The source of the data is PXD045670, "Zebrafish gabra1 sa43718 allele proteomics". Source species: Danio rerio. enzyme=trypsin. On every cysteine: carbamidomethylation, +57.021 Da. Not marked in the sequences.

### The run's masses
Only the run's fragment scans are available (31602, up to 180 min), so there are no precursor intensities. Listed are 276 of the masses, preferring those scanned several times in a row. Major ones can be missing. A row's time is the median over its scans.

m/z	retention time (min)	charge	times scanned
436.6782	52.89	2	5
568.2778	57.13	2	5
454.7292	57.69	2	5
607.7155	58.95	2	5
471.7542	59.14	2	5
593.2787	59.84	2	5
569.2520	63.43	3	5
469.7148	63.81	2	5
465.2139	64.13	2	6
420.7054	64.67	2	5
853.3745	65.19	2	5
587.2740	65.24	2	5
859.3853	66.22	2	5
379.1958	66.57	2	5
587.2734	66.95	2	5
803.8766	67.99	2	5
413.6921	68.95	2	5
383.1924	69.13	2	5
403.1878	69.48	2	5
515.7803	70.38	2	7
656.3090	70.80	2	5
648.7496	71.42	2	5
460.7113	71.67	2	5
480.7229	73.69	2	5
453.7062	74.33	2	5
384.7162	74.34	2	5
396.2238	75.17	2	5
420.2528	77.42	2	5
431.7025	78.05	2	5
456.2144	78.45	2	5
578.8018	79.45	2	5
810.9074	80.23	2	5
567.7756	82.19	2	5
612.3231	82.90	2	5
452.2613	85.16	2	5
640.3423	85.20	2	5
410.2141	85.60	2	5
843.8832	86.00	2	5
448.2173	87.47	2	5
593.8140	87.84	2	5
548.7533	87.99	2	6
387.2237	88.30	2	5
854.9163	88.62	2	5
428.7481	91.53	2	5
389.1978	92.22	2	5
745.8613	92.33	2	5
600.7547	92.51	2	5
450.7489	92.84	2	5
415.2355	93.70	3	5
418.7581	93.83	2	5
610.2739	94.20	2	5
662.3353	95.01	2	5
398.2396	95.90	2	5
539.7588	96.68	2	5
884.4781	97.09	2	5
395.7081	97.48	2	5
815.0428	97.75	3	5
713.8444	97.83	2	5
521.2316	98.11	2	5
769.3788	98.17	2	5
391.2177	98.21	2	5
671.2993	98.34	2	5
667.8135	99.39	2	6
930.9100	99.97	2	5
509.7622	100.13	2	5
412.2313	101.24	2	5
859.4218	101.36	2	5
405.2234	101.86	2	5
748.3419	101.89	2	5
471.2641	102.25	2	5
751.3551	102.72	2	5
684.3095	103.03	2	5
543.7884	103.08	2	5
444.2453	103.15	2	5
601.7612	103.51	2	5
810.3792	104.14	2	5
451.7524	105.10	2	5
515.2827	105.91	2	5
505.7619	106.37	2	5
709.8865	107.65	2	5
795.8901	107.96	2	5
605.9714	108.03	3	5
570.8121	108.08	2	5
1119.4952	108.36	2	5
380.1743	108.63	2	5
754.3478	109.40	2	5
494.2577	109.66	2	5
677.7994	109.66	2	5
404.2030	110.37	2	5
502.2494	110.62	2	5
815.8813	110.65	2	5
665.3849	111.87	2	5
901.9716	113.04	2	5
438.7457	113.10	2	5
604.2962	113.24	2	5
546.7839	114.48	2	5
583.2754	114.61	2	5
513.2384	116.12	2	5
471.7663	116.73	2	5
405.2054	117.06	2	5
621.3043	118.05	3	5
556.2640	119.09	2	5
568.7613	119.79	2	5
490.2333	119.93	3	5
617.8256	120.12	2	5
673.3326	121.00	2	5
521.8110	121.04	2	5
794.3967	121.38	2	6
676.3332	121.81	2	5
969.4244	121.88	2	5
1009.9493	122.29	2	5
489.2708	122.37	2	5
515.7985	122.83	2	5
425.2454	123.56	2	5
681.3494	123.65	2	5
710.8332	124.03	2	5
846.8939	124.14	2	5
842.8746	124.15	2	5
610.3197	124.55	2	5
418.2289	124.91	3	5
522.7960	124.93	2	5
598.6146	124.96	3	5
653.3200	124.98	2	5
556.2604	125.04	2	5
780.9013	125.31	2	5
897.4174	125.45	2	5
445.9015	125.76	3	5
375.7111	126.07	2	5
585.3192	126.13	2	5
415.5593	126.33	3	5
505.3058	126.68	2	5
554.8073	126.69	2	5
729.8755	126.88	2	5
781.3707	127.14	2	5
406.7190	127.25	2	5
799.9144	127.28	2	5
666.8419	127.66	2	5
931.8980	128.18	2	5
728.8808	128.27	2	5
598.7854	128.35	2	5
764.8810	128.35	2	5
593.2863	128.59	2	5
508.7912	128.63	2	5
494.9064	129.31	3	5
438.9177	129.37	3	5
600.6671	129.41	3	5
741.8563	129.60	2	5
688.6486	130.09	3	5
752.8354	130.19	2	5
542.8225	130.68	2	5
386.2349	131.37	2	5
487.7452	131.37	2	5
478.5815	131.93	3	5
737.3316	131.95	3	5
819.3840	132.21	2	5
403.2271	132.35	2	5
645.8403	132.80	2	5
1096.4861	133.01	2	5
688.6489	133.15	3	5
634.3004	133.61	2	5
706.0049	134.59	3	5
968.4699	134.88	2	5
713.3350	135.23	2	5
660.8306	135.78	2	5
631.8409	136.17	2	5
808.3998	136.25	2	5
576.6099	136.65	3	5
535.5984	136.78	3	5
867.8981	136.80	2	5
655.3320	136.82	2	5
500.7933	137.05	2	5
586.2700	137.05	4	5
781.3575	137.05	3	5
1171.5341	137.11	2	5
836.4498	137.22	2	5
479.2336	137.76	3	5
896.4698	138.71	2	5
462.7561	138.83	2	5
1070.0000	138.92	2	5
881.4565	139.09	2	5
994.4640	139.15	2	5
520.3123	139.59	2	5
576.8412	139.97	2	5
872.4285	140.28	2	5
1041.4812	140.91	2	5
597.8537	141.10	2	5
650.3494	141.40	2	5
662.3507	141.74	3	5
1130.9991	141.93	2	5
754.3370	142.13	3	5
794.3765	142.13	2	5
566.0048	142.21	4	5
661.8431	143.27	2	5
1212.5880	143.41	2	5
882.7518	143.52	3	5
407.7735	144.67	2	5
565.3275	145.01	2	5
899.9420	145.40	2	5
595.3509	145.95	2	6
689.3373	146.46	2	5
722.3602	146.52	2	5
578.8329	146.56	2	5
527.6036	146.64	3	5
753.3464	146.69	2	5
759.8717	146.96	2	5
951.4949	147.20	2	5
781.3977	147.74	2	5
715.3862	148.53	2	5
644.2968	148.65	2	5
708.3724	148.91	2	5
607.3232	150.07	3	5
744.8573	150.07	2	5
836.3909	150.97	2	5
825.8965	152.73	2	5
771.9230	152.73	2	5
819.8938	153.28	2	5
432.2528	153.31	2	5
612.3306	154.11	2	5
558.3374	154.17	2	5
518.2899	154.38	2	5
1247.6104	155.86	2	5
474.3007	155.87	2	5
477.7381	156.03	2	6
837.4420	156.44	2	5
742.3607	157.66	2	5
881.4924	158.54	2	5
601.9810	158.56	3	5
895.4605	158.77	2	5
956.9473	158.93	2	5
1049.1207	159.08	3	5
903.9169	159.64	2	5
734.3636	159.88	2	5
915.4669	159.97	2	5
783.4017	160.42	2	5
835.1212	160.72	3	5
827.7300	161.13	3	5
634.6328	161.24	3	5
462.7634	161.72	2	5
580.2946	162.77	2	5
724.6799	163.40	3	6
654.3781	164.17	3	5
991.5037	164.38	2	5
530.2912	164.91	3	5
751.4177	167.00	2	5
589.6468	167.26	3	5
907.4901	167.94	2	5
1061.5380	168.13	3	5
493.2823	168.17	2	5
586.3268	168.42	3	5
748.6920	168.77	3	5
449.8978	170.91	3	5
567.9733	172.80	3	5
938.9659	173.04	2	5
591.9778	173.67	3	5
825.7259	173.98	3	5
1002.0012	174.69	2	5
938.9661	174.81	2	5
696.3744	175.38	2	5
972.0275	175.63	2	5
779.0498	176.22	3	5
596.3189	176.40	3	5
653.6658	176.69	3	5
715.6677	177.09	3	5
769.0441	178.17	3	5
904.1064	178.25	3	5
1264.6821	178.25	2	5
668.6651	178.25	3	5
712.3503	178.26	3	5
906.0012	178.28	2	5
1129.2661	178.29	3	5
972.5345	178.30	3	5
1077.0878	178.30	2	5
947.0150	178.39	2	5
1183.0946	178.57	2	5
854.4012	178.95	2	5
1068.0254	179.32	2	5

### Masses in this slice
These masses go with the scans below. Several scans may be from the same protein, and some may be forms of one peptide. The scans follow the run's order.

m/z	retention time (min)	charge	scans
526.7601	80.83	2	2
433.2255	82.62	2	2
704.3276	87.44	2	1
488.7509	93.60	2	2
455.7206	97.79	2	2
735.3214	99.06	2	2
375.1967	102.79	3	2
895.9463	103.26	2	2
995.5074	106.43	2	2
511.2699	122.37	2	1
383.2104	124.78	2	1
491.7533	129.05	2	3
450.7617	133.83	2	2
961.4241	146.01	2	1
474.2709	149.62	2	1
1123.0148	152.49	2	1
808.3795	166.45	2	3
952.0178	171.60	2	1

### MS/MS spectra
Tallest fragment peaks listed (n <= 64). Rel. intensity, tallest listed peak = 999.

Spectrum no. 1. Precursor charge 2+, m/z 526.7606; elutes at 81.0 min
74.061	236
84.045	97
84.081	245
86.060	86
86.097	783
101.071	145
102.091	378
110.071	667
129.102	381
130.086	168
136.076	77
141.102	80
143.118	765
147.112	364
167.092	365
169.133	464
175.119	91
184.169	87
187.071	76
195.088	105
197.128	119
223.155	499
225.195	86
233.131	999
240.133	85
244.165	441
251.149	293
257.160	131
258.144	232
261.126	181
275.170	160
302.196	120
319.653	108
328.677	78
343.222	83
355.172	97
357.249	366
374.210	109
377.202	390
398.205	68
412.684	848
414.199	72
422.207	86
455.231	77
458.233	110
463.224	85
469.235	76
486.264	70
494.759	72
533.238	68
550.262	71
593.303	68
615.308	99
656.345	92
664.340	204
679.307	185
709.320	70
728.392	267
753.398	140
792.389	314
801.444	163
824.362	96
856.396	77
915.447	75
Leading candidate: M[+15.9949]ILEQM[+15.9949]QK
Confidence: secure, 99%
From: Stress-induced-phosphoprotein 1 (stip1, Q5RKM3)
Annotated peaks: 84.045 = E-18 immonium; 84.081 = K-17 immonium; 86.097 = L/I immonium; 101.071 = Q immonium; 129.102 = y1-18; 130.086 = y1-17; 147.112 = y1; 197.128 = b2-64; 233.131 = a2; 257.160 = y2-18; 258.144 = y2-17; 261.126 = b2; 275.170 = y2; 374.210 = b3; 422.207 = y3; 486.264 = y4-64; 494.759 = prec-64(2+); 533.238 = y4-17; 550.262 = y4; 615.308 = y5-64; 679.307 = y5; 728.392 = y6-64; 792.389 = y6

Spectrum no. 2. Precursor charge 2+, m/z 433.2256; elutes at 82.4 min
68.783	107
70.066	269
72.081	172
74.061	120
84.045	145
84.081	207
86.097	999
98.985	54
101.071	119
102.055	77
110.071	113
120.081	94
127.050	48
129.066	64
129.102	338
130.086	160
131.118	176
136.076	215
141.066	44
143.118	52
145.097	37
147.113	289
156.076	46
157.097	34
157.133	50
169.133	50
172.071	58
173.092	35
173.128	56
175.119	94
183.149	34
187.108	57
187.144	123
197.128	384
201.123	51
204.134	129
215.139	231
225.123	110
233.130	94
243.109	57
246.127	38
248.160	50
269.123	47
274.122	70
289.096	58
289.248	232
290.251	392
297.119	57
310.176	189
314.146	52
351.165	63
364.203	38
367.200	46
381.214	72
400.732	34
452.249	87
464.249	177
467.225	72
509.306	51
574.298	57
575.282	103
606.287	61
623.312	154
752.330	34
Leading candidate: ELGNAAYK
Confidence: secure, 99%
From: Stress-induced-phosphoprotein 1 (stip1, Q5RKM3)
Annotated peaks: 84.045 = E-18 immonium; 84.081 = K-17 immonium; 86.097 = L/I immonium; 102.055 = a1; 129.102 = y1-18; 130.086 = y1-17; 136.076 = Y immonium; 147.113 = y1; 215.139 = a2; 225.123 = b2-18; 243.109 = internal GNA; 310.176 = y2; 314.146 = internal GNAA; 381.214 = y3; 452.249 = y4; 467.225 = b5-18; 606.287 = y6-17; 623.312 = y6

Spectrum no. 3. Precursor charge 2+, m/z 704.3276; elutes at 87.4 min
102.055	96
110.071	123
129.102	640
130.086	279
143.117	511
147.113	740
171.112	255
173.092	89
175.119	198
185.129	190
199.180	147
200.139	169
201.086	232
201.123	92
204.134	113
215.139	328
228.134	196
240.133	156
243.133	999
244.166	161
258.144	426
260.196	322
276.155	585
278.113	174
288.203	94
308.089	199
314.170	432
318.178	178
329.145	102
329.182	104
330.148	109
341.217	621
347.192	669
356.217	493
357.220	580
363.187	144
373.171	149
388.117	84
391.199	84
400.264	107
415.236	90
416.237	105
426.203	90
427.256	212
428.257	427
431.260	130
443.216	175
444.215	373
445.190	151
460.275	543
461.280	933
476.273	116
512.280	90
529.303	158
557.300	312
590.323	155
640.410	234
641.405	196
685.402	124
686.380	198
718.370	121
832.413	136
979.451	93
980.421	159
Leading candidate: AVEEM[+15.9949]NGTELNGK
Confidence: secure, 99%
From: Polyadenylate-binding protein (pabpc4, Q7T3G5)
Annotated peaks: 102.055 = E immonium; 129.102 = y1-18; 130.086 = y1-17; 143.117 = a2; 147.113 = y1; 171.112 = b2; 204.134 = y2; 318.178 = y3; 431.260 = y4; 718.370 = y7; 832.413 = y8; 979.451 = y9

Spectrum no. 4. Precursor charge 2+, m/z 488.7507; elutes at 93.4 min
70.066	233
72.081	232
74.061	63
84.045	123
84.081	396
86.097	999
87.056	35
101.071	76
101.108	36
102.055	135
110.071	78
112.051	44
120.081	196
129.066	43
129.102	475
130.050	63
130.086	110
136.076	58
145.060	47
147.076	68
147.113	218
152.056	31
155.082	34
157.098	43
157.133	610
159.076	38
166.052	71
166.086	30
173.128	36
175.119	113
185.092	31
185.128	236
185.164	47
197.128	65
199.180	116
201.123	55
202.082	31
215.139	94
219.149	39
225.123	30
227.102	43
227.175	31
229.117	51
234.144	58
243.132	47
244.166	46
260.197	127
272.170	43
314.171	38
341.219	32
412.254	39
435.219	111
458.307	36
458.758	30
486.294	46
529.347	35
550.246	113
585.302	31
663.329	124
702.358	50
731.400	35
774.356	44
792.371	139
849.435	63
Leading candidate: ALELDSNSK
Confidence: secure, 99%
From: Stress-induced-phosphoprotein 1 (stip1, Q5RKM3)
Annotated peaks: 84.045 = E-18 immonium; 84.081 = K-17 immonium; 86.097 = L/I immonium; 87.056 = N immonium; 101.108 = K immonium; 102.055 = E immonium; 129.102 = y1-18; 130.086 = y1-17; 147.113 = y1; 157.133 = a2; 185.128 = b2; 201.123 = internal LD-28; 202.082 = internal SN; 215.139 = internal LE-28; 225.123 = internal LE-18; 229.117 = internal LD; 234.144 = y2; 243.132 = internal LE; 314.171 = b3; 435.219 = y4; 550.246 = y5; 663.329 = y6; 774.356 = y7-18; 792.371 = y7

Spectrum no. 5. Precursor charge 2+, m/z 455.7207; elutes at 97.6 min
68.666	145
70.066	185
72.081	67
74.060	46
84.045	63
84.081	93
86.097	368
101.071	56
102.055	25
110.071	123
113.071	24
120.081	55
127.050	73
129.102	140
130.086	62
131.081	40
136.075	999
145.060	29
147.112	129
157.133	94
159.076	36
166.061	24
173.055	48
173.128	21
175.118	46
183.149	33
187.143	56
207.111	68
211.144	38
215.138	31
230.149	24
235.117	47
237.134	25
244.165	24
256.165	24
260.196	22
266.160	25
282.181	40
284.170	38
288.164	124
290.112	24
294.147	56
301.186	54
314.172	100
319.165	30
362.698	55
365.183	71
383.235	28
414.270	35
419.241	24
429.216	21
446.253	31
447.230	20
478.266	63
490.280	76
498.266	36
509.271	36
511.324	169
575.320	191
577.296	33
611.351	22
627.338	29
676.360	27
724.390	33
Leading candidate: GDYPLAM[+15.9949]K
Confidence: secure, 99%
From: Stress-induced-phosphoprotein 1 (stip1, Q5RKM3)
Annotated peaks: 70.066 = P immonium; 84.081 = K-17 immonium; 86.097 = L/I immonium; 129.102 = y1-18; 130.086 = y1-17; 136.075 = Y immonium; 145.060 = a2; 147.112 = y1; 173.055 = b2; 183.149 = internal PL-28; 211.144 = internal PL; 230.149 = y2-64; 256.165 = y5-64(2+); 282.181 = internal PLA; 288.164 = y5(2+); 294.147 = y2; 301.186 = y3-64; 365.183 = y3; 414.270 = y4-64; 429.216 = internal PLAM[+15.9949]; 478.266 = y4; 511.324 = y5-64; 575.320 = y5

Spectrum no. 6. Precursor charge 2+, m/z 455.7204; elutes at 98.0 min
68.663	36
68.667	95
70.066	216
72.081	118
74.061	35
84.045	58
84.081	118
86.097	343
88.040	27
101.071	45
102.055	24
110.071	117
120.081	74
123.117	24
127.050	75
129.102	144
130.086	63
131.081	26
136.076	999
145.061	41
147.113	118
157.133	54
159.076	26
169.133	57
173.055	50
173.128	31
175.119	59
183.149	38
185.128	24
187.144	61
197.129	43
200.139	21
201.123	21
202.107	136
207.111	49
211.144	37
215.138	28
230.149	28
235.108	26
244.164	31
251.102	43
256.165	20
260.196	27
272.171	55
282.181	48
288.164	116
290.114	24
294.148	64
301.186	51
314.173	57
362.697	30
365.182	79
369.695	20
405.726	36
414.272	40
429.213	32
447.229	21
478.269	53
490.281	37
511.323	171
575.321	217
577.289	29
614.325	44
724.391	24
Same precursor as scan 5 and at about the same time. Shared peaks include that scan's b2, y1, y2, y3, y4, y5 and y5(2+).
Leading candidate: GDYPLAM[+15.9949]K
Confidence: secure, 99%
From: Stress-induced-phosphoprotein 1 (stip1, Q5RKM3)
Annotated peaks: 70.066 = P immonium; 84.081 = K-17 immonium; 86.097 = L/I immonium; 88.040 = D immonium; 129.102 = y1-18; 130.086 = y1-17; 136.076 = Y immonium; 145.061 = a2; 147.113 = y1; 157.133 = internal LA-28; 173.055 = b2; 183.149 = internal PL-28; 185.128 = internal LA; 211.144 = internal PL; 230.149 = y2-64; 256.165 = y5-64(2+); 282.181 = internal PLA; 288.164 = y5(2+); 294.148 = y2; 301.186 = y3-64; 365.182 = y3; 369.695 = y6(2+); 414.272 = y4-64; 429.213 = internal PLAM[+15.9949]; 478.269 = y4; 511.323 = y5-64; 575.321 = y5

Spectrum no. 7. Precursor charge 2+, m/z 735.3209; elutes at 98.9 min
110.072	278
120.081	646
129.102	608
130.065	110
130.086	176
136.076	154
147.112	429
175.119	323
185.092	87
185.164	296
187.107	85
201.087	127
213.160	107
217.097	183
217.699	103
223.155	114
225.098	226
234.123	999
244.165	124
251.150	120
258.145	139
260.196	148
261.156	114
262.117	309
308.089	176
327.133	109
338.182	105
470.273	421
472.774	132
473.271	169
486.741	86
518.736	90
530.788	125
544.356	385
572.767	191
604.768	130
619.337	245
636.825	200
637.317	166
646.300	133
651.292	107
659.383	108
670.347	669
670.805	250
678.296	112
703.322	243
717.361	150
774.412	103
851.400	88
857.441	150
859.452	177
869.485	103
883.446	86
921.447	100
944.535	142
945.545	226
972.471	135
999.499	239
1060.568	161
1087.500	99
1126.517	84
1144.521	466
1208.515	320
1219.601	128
Leading candidate: NFGDDM[+15.9949]DDQRLK
Confidence: secure, 99%
From: Polyadenylate-binding protein (pabpc4, Q7T3G5)
Annotated peaks: 120.081 = F immonium; 129.102 = y1-18; 130.086 = y1-17; 147.112 = y1; 234.123 = a2; 260.196 = y2; 262.117 = b2; 486.741 = y8-64(2+); 518.736 = y8(2+); 544.356 = y4; 572.767 = y10-64(2+); 604.768 = y10(2+); 646.300 = y11-64(2+); 659.383 = y5; 678.296 = y11(2+); 703.322 = prec-64(2+); 774.412 = y6; 857.441 = y7-64; 921.447 = y7; 972.471 = y8-64; 1087.500 = y9-64; 1144.521 = y10-64; 1208.515 = y10

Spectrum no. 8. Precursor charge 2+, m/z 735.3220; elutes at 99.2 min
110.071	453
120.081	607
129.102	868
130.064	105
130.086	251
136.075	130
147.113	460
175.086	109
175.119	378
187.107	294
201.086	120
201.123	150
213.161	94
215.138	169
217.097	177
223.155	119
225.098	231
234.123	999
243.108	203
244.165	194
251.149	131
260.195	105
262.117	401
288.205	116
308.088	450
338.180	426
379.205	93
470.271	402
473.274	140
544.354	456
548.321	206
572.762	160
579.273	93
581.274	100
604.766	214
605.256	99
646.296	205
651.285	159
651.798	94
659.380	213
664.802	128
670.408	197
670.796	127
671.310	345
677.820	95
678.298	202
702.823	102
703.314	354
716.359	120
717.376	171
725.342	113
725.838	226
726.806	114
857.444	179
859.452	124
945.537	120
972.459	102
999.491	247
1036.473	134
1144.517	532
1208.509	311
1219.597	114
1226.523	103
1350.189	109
The same precursor as scan 7 and at about the same time. The peaks in common include scan 7's b2, y1, y2, y4, y5, y10, y10(2+) and y11(2+).
Leading candidate: NFGDDM[+15.9949]DDQRLK
Confidence: secure, 99%
From: Polyadenylate-binding protein (pabpc4, Q7T3G5)
Annotated peaks: 120.081 = F immonium; 129.102 = y1-18; 130.086 = y1-17; 147.113 = y1; 234.123 = a2; 260.195 = y2; 262.117 = b2; 544.354 = y4; 572.762 = y10-64(2+); 604.766 = y10(2+); 646.296 = y11-64(2+); 659.380 = y5; 678.298 = y11(2+); 703.314 = prec-64(2+); 726.806 = prec-17(2+); 857.444 = y7-64; 1036.473 = y8; 1144.517 = y10-64; 1208.509 = y10

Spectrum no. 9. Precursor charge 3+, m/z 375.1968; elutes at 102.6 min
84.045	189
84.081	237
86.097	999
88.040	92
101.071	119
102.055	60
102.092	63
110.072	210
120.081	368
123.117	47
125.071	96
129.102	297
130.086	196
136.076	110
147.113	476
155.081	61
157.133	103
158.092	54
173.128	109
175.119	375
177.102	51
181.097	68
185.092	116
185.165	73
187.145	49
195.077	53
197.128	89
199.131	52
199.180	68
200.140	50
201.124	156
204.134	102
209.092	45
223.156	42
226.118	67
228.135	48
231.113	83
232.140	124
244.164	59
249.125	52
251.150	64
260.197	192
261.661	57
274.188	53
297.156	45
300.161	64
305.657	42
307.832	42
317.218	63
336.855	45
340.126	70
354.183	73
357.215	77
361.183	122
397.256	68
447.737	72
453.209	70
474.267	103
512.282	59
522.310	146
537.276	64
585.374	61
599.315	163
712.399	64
Leading candidate: DPQALSDHLK
Confidence: secure, 99%
From: Stress-induced-phosphoprotein 1 (stip1, Q5RKM3)
Annotated peaks: 84.045 = Q-17 immonium; 84.081 = K-17 immonium; 86.097 = L/I immonium; 88.040 = a1; 101.071 = Q immonium; 110.072 = H immonium; 129.102 = y1-18; 130.086 = y1-17; 147.113 = y1; 185.092 = a2; 195.077 = b2-18; 199.131 = y3(2+); 260.197 = y2; 297.156 = internal PQA; 300.161 = y5(2+); 336.855 = y9(3+); 340.126 = internal SDH; 397.256 = y3; 447.737 = y8-17(2+); 453.209 = internal LSDH; 512.282 = y4; 599.315 = y5; 712.399 = y6

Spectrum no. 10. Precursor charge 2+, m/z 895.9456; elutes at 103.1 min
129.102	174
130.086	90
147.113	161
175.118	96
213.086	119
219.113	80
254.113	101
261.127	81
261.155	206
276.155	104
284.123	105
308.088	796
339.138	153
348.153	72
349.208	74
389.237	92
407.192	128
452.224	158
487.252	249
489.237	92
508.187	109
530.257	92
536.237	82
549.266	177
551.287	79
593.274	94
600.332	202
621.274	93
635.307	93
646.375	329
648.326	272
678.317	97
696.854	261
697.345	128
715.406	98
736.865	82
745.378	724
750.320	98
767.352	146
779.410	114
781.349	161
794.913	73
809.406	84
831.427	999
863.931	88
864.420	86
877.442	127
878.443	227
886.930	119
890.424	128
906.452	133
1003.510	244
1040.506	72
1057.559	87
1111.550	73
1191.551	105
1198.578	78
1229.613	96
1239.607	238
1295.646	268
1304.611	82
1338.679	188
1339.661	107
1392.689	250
Leading candidate: ETAPPPPKEEDLPENK
Confidence: secure, 99%
From: Stress-induced-phosphoprotein 1 (stip1, Q5RKM3)
Annotated peaks: 129.102 = y1-18; 130.086 = y1-17; 147.113 = y1; 213.086 = b2-18; 261.155 = y2; 284.123 = b3-18; 487.252 = y4; 530.257 = b10-17(2+); 600.332 = y5; 648.326 = y11(2+); 696.854 = y12(2+); 697.345 = y6-18; 736.865 = y13-17(2+); 745.378 = y13(2+); 831.427 = y15(2+); 886.930 = prec-18(2+); 1191.551 = b11; 1198.578 = y10; 1295.646 = y11; 1392.689 = y12

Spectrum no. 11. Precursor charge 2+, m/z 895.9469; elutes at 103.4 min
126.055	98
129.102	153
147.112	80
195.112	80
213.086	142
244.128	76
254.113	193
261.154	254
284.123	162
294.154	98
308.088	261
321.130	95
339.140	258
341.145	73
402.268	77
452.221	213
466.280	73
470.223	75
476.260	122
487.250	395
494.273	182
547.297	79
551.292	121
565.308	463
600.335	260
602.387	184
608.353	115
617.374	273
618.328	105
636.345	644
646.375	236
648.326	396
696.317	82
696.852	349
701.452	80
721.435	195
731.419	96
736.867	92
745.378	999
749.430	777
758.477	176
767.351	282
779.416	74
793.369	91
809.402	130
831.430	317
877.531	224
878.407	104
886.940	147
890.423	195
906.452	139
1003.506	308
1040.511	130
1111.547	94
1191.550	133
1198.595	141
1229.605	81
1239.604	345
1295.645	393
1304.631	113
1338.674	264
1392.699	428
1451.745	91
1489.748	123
Same precursor as scan 10 and at about the same time. Shared peaks include scan 10's y4, y5, y10, y11, y11(2+), y12, y12(2+) and y13(2+).
Leading candidate: ETAPPPPKEEDLPENK
Confidence: secure, 99%
From: Stress-induced-phosphoprotein 1 (stip1, Q5RKM3)
Annotated peaks: 129.102 = y1-18; 147.112 = y1; 213.086 = b2-18; 244.128 = y2-17; 261.154 = y2; 284.123 = b3-18; 341.145 = internal PEN; 470.223 = y4-17; 487.250 = y4; 600.335 = y5; 648.326 = y11(2+); 696.317 = internal PPKEED; 696.852 = y12(2+); 736.867 = y13-17(2+); 745.378 = y13(2+); 886.940 = prec-18(2+); 1191.550 = b11; 1198.595 = y10; 1295.645 = y11; 1304.631 = b12; 1392.699 = y12; 1489.748 = y13

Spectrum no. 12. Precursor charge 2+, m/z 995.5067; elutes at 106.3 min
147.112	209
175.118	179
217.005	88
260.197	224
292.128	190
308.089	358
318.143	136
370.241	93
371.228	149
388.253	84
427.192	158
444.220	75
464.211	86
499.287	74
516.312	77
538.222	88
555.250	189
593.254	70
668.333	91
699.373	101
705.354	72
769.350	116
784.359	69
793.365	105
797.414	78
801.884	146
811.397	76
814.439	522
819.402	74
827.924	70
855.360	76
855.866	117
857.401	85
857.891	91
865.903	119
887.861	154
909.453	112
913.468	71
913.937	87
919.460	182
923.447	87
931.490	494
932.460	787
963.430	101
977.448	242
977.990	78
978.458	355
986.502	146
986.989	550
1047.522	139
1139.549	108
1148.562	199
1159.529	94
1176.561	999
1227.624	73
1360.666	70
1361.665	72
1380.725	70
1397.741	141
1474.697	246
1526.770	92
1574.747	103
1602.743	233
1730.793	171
Leading candidate: ATYQEGLRQEPSNQQLK
Confidence: secure, 99%
From: Stress-induced-phosphoprotein 1 (stip1, Q5RKM3)
Annotated peaks: 147.112 = y1; 260.197 = y2; 292.128 = internal YQ; 318.143 = b3-18; 370.241 = y3-18; 371.228 = y3-17; 388.253 = y3; 427.192 = internal PSNQ; 464.211 = b4; 499.287 = y4-17; 516.312 = y4; 555.250 = internal PSNQQ; 593.254 = b5; 668.333 = internal PSNQQL; 699.373 = y12(2+); 793.365 = b14-17(2+); 797.414 = y7-17; 801.884 = b14(2+); 814.439 = y7; 819.402 = y14-17(2+); 827.924 = y14(2+); 857.401 = b15-17(2+); 865.903 = b15(2+); 909.453 = y15(2+); 913.937 = b16-17(2+); 919.460 = b8; 986.502 = prec-18(2+); 986.989 = prec-17(2+); 1047.522 = b9; 1148.562 = a10; 1159.529 = b10-17; 1176.561 = b10; 1227.624 = y10; 1380.725 = y12-17; 1397.741 = y12; 1474.697 = b13; 1526.770 = y13; 1574.747 = a14; 1602.743 = b14; 1730.793 = b15

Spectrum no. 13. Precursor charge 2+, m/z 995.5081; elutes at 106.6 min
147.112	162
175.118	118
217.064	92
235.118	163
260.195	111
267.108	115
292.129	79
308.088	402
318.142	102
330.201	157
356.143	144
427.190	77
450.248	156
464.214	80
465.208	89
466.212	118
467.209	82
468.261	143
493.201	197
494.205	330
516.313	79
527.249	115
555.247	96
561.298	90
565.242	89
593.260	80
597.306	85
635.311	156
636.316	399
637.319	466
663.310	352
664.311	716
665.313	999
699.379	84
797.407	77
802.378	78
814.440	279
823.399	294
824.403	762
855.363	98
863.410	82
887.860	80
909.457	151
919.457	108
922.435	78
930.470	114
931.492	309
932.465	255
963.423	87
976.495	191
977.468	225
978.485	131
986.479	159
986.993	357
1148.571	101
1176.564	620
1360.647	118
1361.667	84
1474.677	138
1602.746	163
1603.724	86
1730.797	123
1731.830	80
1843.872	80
The same precursor as scan 12 and at about the same time. Shared peaks include that scan's b14, b15, y1, y2, y4, y7, y12(2+) and y15(2+).
Leading candidate: ATYQEGLRQEPSNQQLK
Confidence: secure, 99%
From: Stress-induced-phosphoprotein 1 (stip1, Q5RKM3)
Annotated peaks: 147.112 = y1; 260.195 = y2; 318.142 = b3-18; 427.190 = internal PSNQ; 464.214 = b4; 516.313 = y4; 555.247 = internal PSNQQ; 593.260 = b5; 637.319 = b11(2+); 699.379 = y12(2+); 797.407 = y7-17; 814.440 = y7; 909.457 = y15(2+); 919.457 = b8; 922.435 = b16(2+); 986.479 = prec-18(2+); 986.993 = prec-17(2+); 1148.571 = a10; 1176.564 = b10; 1360.647 = b12; 1474.677 = b13; 1602.746 = b14; 1730.797 = b15; 1843.872 = b16

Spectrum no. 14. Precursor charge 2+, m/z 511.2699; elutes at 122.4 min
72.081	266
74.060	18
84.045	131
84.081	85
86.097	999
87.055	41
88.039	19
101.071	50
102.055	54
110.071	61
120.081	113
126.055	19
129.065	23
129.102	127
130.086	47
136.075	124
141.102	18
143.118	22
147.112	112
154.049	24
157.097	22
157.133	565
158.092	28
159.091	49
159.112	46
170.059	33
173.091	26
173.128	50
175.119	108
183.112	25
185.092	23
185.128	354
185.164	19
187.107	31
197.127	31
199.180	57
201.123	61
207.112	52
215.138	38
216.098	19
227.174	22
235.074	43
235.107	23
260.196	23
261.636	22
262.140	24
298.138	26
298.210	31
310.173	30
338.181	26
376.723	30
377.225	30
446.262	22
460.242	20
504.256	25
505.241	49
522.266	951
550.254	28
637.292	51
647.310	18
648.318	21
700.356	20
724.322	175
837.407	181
Leading candidate: ALLSDPSYR
Confidence: secure, 99%
From: Stress-induced-phosphoprotein 1 (stip1, Q5RKM3)
Annotated peaks: 86.097 = L/I immonium; 88.039 = D immonium; 136.075 = Y immonium; 157.097 = internal PS-28; 157.133 = a2; 158.092 = y1-17; 173.128 = internal LS-28; 175.119 = y1; 183.112 = internal LS-18; 185.092 = internal PS; 185.128 = b2; 199.180 = internal LL-28; 201.123 = internal LS; 227.174 = internal LL; 261.636 = y4(2+); 298.210 = b3; 338.181 = y2; 504.256 = y4-18; 505.241 = y4-17; 522.266 = y4; 637.292 = y5; 724.322 = y6; 837.407 = y7

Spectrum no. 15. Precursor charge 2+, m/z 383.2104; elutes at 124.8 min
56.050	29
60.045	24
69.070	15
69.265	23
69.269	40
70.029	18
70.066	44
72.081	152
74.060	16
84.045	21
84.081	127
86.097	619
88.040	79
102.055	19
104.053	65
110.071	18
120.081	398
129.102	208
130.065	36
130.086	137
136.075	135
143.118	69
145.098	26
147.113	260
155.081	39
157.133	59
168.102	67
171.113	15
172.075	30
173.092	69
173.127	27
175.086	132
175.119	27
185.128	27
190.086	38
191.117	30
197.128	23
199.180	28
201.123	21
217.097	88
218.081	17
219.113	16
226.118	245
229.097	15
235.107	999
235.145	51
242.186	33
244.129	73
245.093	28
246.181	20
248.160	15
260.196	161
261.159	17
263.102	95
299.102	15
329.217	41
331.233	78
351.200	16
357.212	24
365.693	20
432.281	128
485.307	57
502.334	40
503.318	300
Leading candidate: DFATALK
Confidence: secure, 99%
From: Stress-induced-phosphoprotein 1 (stip1, Q5RKM3)
Annotated peaks: 74.060 = T immonium; 84.081 = K-17 immonium; 86.097 = L/I immonium; 88.040 = a1; 120.081 = F immonium; 129.102 = y1-18; 130.086 = y1-17; 145.098 = internal AT-28; 147.113 = y1; 155.081 = internal AT-18; 157.133 = internal AL-28; 173.092 = internal AT; 185.128 = internal AL; 191.117 = internal FA-28; 219.113 = internal FA; 226.118 = internal ATA-18; 235.107 = a2; 242.186 = y2-18; 244.129 = internal ATA; 245.093 = b2-18; 260.196 = y2; 263.102 = b2; 331.233 = y3; 357.212 = internal ATAL; 432.281 = y4; 485.307 = y5-18; 503.318 = y5

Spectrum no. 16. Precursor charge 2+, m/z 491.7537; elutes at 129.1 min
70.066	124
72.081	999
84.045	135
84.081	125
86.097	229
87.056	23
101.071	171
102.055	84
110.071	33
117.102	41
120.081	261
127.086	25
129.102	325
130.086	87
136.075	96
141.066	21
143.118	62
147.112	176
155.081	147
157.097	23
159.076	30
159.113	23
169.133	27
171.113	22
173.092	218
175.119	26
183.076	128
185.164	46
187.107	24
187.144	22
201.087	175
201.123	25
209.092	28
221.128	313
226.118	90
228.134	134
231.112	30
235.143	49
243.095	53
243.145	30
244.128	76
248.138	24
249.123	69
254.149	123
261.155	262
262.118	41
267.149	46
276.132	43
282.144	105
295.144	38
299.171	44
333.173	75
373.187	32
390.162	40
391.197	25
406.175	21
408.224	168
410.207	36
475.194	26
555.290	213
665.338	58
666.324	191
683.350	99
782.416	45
Leading candidate: EAVQFFNK
Confidence: secure, 99%
From: Stress-induced-phosphoprotein 1 (stip1, Q5RKM3)
Annotated peaks: 72.081 = V immonium; 84.045 = E-18 immonium; 84.081 = K-17 immonium; 87.056 = N immonium; 101.071 = Q immonium; 102.055 = a1; 120.081 = F immonium; 129.102 = y1-18; 130.086 = y1-17; 143.118 = internal AV-28; 147.112 = y1; 171.113 = internal AV; 173.092 = a2; 183.076 = b2-18; 201.087 = b2; 228.134 = internal VQ; 243.145 = y2-18; 244.128 = y2-17; 248.138 = internal QF-28; 261.155 = y2; 262.118 = internal FN; 267.149 = internal FF-28; 276.132 = internal QF; 282.144 = b3-18; 295.144 = internal FF; 299.171 = internal AVQ; 391.197 = y3-17; 408.224 = y3; 555.290 = y4; 666.324 = y5-17; 683.350 = y5; 782.416 = y6

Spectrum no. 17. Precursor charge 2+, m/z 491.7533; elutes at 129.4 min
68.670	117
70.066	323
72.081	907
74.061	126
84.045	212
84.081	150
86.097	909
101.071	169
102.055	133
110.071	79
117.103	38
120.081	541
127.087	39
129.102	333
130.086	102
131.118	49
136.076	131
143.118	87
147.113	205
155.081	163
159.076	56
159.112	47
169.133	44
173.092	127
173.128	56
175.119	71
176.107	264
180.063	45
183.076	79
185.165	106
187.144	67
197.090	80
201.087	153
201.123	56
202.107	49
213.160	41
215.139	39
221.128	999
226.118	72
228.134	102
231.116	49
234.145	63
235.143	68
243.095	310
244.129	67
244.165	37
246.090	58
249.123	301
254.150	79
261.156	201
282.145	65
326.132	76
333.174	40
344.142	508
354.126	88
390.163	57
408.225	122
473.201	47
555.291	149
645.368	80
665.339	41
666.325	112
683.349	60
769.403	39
Same precursor as scan 16 and at about the same time. Recurring here: scan 16's b2, y1, y2, y3, y4 and y5.
Leading candidate: EAVQFFNK
Confidence: secure, 99%
From: Stress-induced-phosphoprotein 1 (stip1, Q5RKM3)
Annotated peaks: 72.081 = V immonium; 84.045 = E-18 immonium; 84.081 = K-17 immonium; 101.071 = Q immonium; 102.055 = a1; 120.081 = F immonium; 129.102 = y1-18; 130.086 = y1-17; 147.113 = y1; 173.092 = a2; 183.076 = b2-18; 201.087 = b2; 244.129 = y2-17; 261.156 = y2; 282.145 = b3-18; 408.225 = y3; 555.291 = y4; 666.325 = y5-17; 683.349 = y5

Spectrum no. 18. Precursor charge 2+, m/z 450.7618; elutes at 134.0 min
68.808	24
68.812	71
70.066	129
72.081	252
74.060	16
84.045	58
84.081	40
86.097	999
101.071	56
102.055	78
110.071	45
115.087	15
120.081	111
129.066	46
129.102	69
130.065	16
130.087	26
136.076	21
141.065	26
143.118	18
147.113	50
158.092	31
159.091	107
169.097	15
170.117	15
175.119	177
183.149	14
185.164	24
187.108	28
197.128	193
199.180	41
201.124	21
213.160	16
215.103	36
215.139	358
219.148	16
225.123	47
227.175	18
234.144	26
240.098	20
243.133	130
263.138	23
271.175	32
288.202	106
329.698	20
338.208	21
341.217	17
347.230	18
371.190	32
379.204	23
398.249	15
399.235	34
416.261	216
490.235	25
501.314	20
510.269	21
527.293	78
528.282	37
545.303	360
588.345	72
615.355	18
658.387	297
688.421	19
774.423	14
Leading candidate: ELLEQLR
Confidence: favoured, 80%
Alternatives: ELIEQLR, outside chance, 20%
Leucine and isoleucine cannot be told apart here.
From: Stress-induced-phosphoprotein 1 (stip1, Q5RKM3)
Annotated peaks under the best match: 84.045 = E-18 immonium; 86.097 = L/I immonium; 101.071 = Q immonium; 102.055 = a1; 158.092 = y1-17; 175.119 = y1; 199.180 = internal LL-28; 215.139 = a2; 225.123 = b2-18; 227.175 = internal LL; 243.133 = b2; 271.175 = y2-17; 288.202 = y2; 329.698 = y5(2+); 338.208 = b3-18; 371.190 = internal LEQ; 398.249 = y3-18; 399.235 = y3-17; 416.261 = y3; 527.293 = y4-18; 545.303 = y4; 658.387 = y5

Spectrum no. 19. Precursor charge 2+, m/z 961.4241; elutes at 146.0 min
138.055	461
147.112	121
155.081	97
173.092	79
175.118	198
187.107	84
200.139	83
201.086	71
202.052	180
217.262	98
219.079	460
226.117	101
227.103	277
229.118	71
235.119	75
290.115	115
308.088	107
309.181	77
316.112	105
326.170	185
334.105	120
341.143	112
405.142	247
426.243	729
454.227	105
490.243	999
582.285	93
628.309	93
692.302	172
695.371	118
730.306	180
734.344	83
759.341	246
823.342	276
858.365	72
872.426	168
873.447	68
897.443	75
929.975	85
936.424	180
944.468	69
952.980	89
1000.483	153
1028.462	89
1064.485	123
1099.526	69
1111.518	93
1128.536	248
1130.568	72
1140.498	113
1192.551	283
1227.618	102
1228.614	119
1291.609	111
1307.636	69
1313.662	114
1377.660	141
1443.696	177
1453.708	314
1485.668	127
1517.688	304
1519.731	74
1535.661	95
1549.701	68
Leading candidate: AM[+15.9949]ADPEVQQIMSDPAM[+15.9949]R
Confidence: secure, 99%
From: Stress-induced-phosphoprotein 1 (stip1, Q5RKM3)
Annotated peaks: 155.081 = b2-64; 175.118 = y1; 219.079 = b2; 226.117 = b3-64; 290.115 = b3; 326.170 = internal PEV; 334.105 = internal M[+15.9949]AD; 341.143 = b4-64; 405.142 = b4; 426.243 = y4-64; 454.227 = internal PEVQ; 490.243 = y4; 582.285 = internal PEVQQ; 692.302 = y6; 695.371 = internal PEVQQI; 730.306 = b7; 759.341 = y7-64; 823.342 = y7; 858.365 = b8; 872.426 = y8-64; 936.424 = y8; 1000.483 = y9-64; 1064.485 = y9; 1192.551 = y10; 1227.618 = y11-64; 1228.614 = y11-64 iso1; 1291.609 = y11; 1453.708 = y13-64; 1517.688 = y13

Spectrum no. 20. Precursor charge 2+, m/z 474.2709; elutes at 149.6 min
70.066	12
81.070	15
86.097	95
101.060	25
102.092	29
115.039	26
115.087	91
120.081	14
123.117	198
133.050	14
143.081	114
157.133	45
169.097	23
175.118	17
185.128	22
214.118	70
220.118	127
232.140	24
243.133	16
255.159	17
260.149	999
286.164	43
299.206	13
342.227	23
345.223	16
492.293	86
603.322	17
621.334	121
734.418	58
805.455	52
Leading candidate: AAALEFLGR
Confidence: secure, 99%
From: Stress-induced-phosphoprotein 1 (stip1, Q5RKM3)
Annotated peaks: 86.097 = L/I immonium; 115.087 = a2; 120.081 = F immonium; 143.081 = b2; 175.118 = y1; 214.118 = b3; 232.140 = y2; 345.223 = y3; 492.293 = y4; 621.334 = y5; 734.418 = y6; 805.455 = y7

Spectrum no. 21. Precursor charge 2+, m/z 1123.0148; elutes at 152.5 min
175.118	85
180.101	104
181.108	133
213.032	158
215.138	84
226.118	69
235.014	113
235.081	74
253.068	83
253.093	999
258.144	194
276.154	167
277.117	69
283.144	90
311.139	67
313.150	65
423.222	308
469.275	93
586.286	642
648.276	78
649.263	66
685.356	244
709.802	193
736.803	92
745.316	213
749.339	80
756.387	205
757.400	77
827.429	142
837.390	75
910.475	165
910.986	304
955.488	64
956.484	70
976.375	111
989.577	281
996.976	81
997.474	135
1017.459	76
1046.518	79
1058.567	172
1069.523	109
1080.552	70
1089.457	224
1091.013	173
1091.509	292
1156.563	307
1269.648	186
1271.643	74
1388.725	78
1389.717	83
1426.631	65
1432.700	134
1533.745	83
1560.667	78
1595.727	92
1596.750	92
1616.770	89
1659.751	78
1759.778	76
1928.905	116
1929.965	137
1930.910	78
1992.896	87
Leading candidate: HDPTNM[+15.9949]TYLSNQAAVYFEK
Confidence: secure, 99%
From: Stress-induced-phosphoprotein 1 (stip1, Q5RKM3)
Annotated peaks: 235.081 = b2-18; 253.093 = b2; 258.144 = y2-18; 276.154 = y2; 277.117 = internal FE; 283.144 = internal YF-28; 311.139 = internal YF; 313.150 = internal PTN; 423.222 = y3; 586.286 = y4; 648.276 = b6-64; 685.356 = y5; 709.802 = b12(2+); 736.803 = b13-17(2+); 745.316 = b13(2+); 756.387 = y6; 827.429 = y7; 955.488 = y8; 956.484 = y8 iso1; 976.375 = b8; 996.976 = y17(2+); 997.474 = y17(2+) iso1; 1069.523 = y9; 1089.457 = b9; 1091.013 = prec-64(2+); 1091.509 = prec-64(2+) iso1; 1156.563 = y10; 1269.648 = y11; 1432.700 = y12; 1533.745 = y13; 1560.667 = b14; 1659.751 = b15

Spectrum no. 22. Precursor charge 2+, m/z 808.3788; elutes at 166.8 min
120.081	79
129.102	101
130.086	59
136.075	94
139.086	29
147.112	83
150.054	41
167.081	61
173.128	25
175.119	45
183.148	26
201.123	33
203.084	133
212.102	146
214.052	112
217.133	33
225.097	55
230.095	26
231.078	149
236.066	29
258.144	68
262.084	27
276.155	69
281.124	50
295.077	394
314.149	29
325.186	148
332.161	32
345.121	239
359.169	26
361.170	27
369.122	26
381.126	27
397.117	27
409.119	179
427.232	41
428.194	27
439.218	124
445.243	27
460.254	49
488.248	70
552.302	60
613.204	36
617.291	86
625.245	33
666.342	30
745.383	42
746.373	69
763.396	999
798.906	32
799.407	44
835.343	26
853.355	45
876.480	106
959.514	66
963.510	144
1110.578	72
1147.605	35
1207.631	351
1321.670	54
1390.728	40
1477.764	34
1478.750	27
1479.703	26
Leading candidate: M[+15.9949]M[+15.9949]NPFSIPNLYEK
Confidence: secure, 99%
From: Stress-induced-phosphoprotein 1 (stip1, Q5RKM3)
Annotated peaks: 120.081 = F immonium; 129.102 = y1-18; 130.086 = y1-17; 136.075 = Y immonium; 147.112 = y1; 173.128 = internal SI-28; 201.123 = internal SI; 212.102 = internal NP; 231.078 = b2-64; 258.144 = y2-18; 262.084 = internal M[+15.9949]N; 276.155 = y2; 295.077 = b2; 314.149 = internal PFS-18; 325.186 = internal IPN; 332.161 = internal PFS; 345.121 = b3-64; 359.169 = internal NPF; 381.126 = a3; 409.119 = b3; 439.218 = y3; 445.243 = internal PFSI; 488.248 = internal PNLY; 552.302 = y4; 617.291 = internal PNLYE; 666.342 = y5; 745.383 = y6-18; 746.373 = y6-17; 763.396 = y6; 835.343 = b7-18; 853.355 = b7; 876.480 = y7; 963.510 = y8; 1110.578 = y9; 1207.631 = y10; 1321.670 = y11

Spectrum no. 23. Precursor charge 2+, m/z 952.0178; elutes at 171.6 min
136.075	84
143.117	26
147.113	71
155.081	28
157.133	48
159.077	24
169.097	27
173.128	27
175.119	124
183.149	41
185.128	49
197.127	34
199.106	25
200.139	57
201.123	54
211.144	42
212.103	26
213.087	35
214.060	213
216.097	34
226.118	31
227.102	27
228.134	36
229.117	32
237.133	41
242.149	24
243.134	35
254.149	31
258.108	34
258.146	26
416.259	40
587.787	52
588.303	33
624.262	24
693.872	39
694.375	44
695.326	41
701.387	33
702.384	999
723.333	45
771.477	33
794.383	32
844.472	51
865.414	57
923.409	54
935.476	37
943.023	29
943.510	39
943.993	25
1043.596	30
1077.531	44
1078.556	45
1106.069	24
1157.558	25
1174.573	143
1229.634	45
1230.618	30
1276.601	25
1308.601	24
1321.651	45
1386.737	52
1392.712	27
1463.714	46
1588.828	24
Against scan 14, the neutral mass is about 881.50 Da heavier. Recurring here: scan 14's b2 and y1. Moved by the same mass, divided by the ion's charge: scan 14's y4(2+) to 702.384 (y11(2+) here).
Leading candidate: ALLSDPSYRELLEQLR
Confidence: probable, 90%
From: Stress-induced-phosphoprotein 1 (stip1, Q5RKM3)
Annotated peaks: 136.075 = Y immonium; 157.133 = a2; 173.128 = internal LS-28; 175.119 = y1; 185.128 = b2; 201.123 = internal LS; 213.087 = internal DP; 242.149 = internal QL; 243.134 = internal EL; 258.108 = internal EQ; 416.259 = y3; 693.872 = y11-17(2+); 694.375 = y11-17(2+) iso1; 702.384 = y11(2+); 771.477 = y6; 943.510 = prec-17(2+); 1386.737 = y11-17

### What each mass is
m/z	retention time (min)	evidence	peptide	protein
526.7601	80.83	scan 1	M[+15.9949]ILEQM[+15.9949]QK	stip1
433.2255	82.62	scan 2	ELGNAAYK	stip1
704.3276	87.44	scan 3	AVEEM[+15.9949]NGTELNGK	pabpc4
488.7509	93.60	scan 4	ALELDSNSK	stip1
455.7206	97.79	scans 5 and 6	GDYPLAM[+15.9949]K	stip1
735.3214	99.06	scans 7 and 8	NFGDDM[+15.9949]DDQRLK	pabpc4
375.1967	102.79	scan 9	DPQALSDHLK	stip1
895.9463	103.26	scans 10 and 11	ETAPPPPKEEDLPENK	stip1
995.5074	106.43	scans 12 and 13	ATYQEGLRQEPSNQQLK	stip1
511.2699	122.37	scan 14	ALLSDPSYR	stip1
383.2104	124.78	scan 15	DFATALK	stip1
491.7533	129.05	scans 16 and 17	EAVQFFNK	stip1
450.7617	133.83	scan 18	ELLEQLR (I or L uncertain)	stip1
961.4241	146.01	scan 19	AM[+15.9949]ADPEVQQIMSDPAM[+15.9949]R	stip1
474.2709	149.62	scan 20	AAALEFLGR	stip1
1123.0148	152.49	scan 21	HDPTNM[+15.9949]TYLSNQAAVYFEK	stip1
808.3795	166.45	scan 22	M[+15.9949]M[+15.9949]NPFSIPNLYEK	stip1
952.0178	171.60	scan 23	ALLSDPSYRELLEQLR	stip1

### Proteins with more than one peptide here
- Scans 1, 2, 4, 5, 6, 9, 10, 11, 12, 13, 14, 15, 16, 17, 18, 19, 20, 21, 22 and 23: 16 peptides of Stress-induced-phosphoprotein 1 (stip1, Q5RKM3). These scans cover residues 79-87, 93-109, 124-136, 145-160, 206-221, 229-236, 239-245, 253-271, 317-324, 373-380, 453-461 and 488-522 of its 542 residues.
- Scans 3, 7 and 8: 2 peptides of Polyadenylate-binding protein (pabpc4, Q7T3G5). These scans cover residues 198-209 and 248-260 of its 637 residues.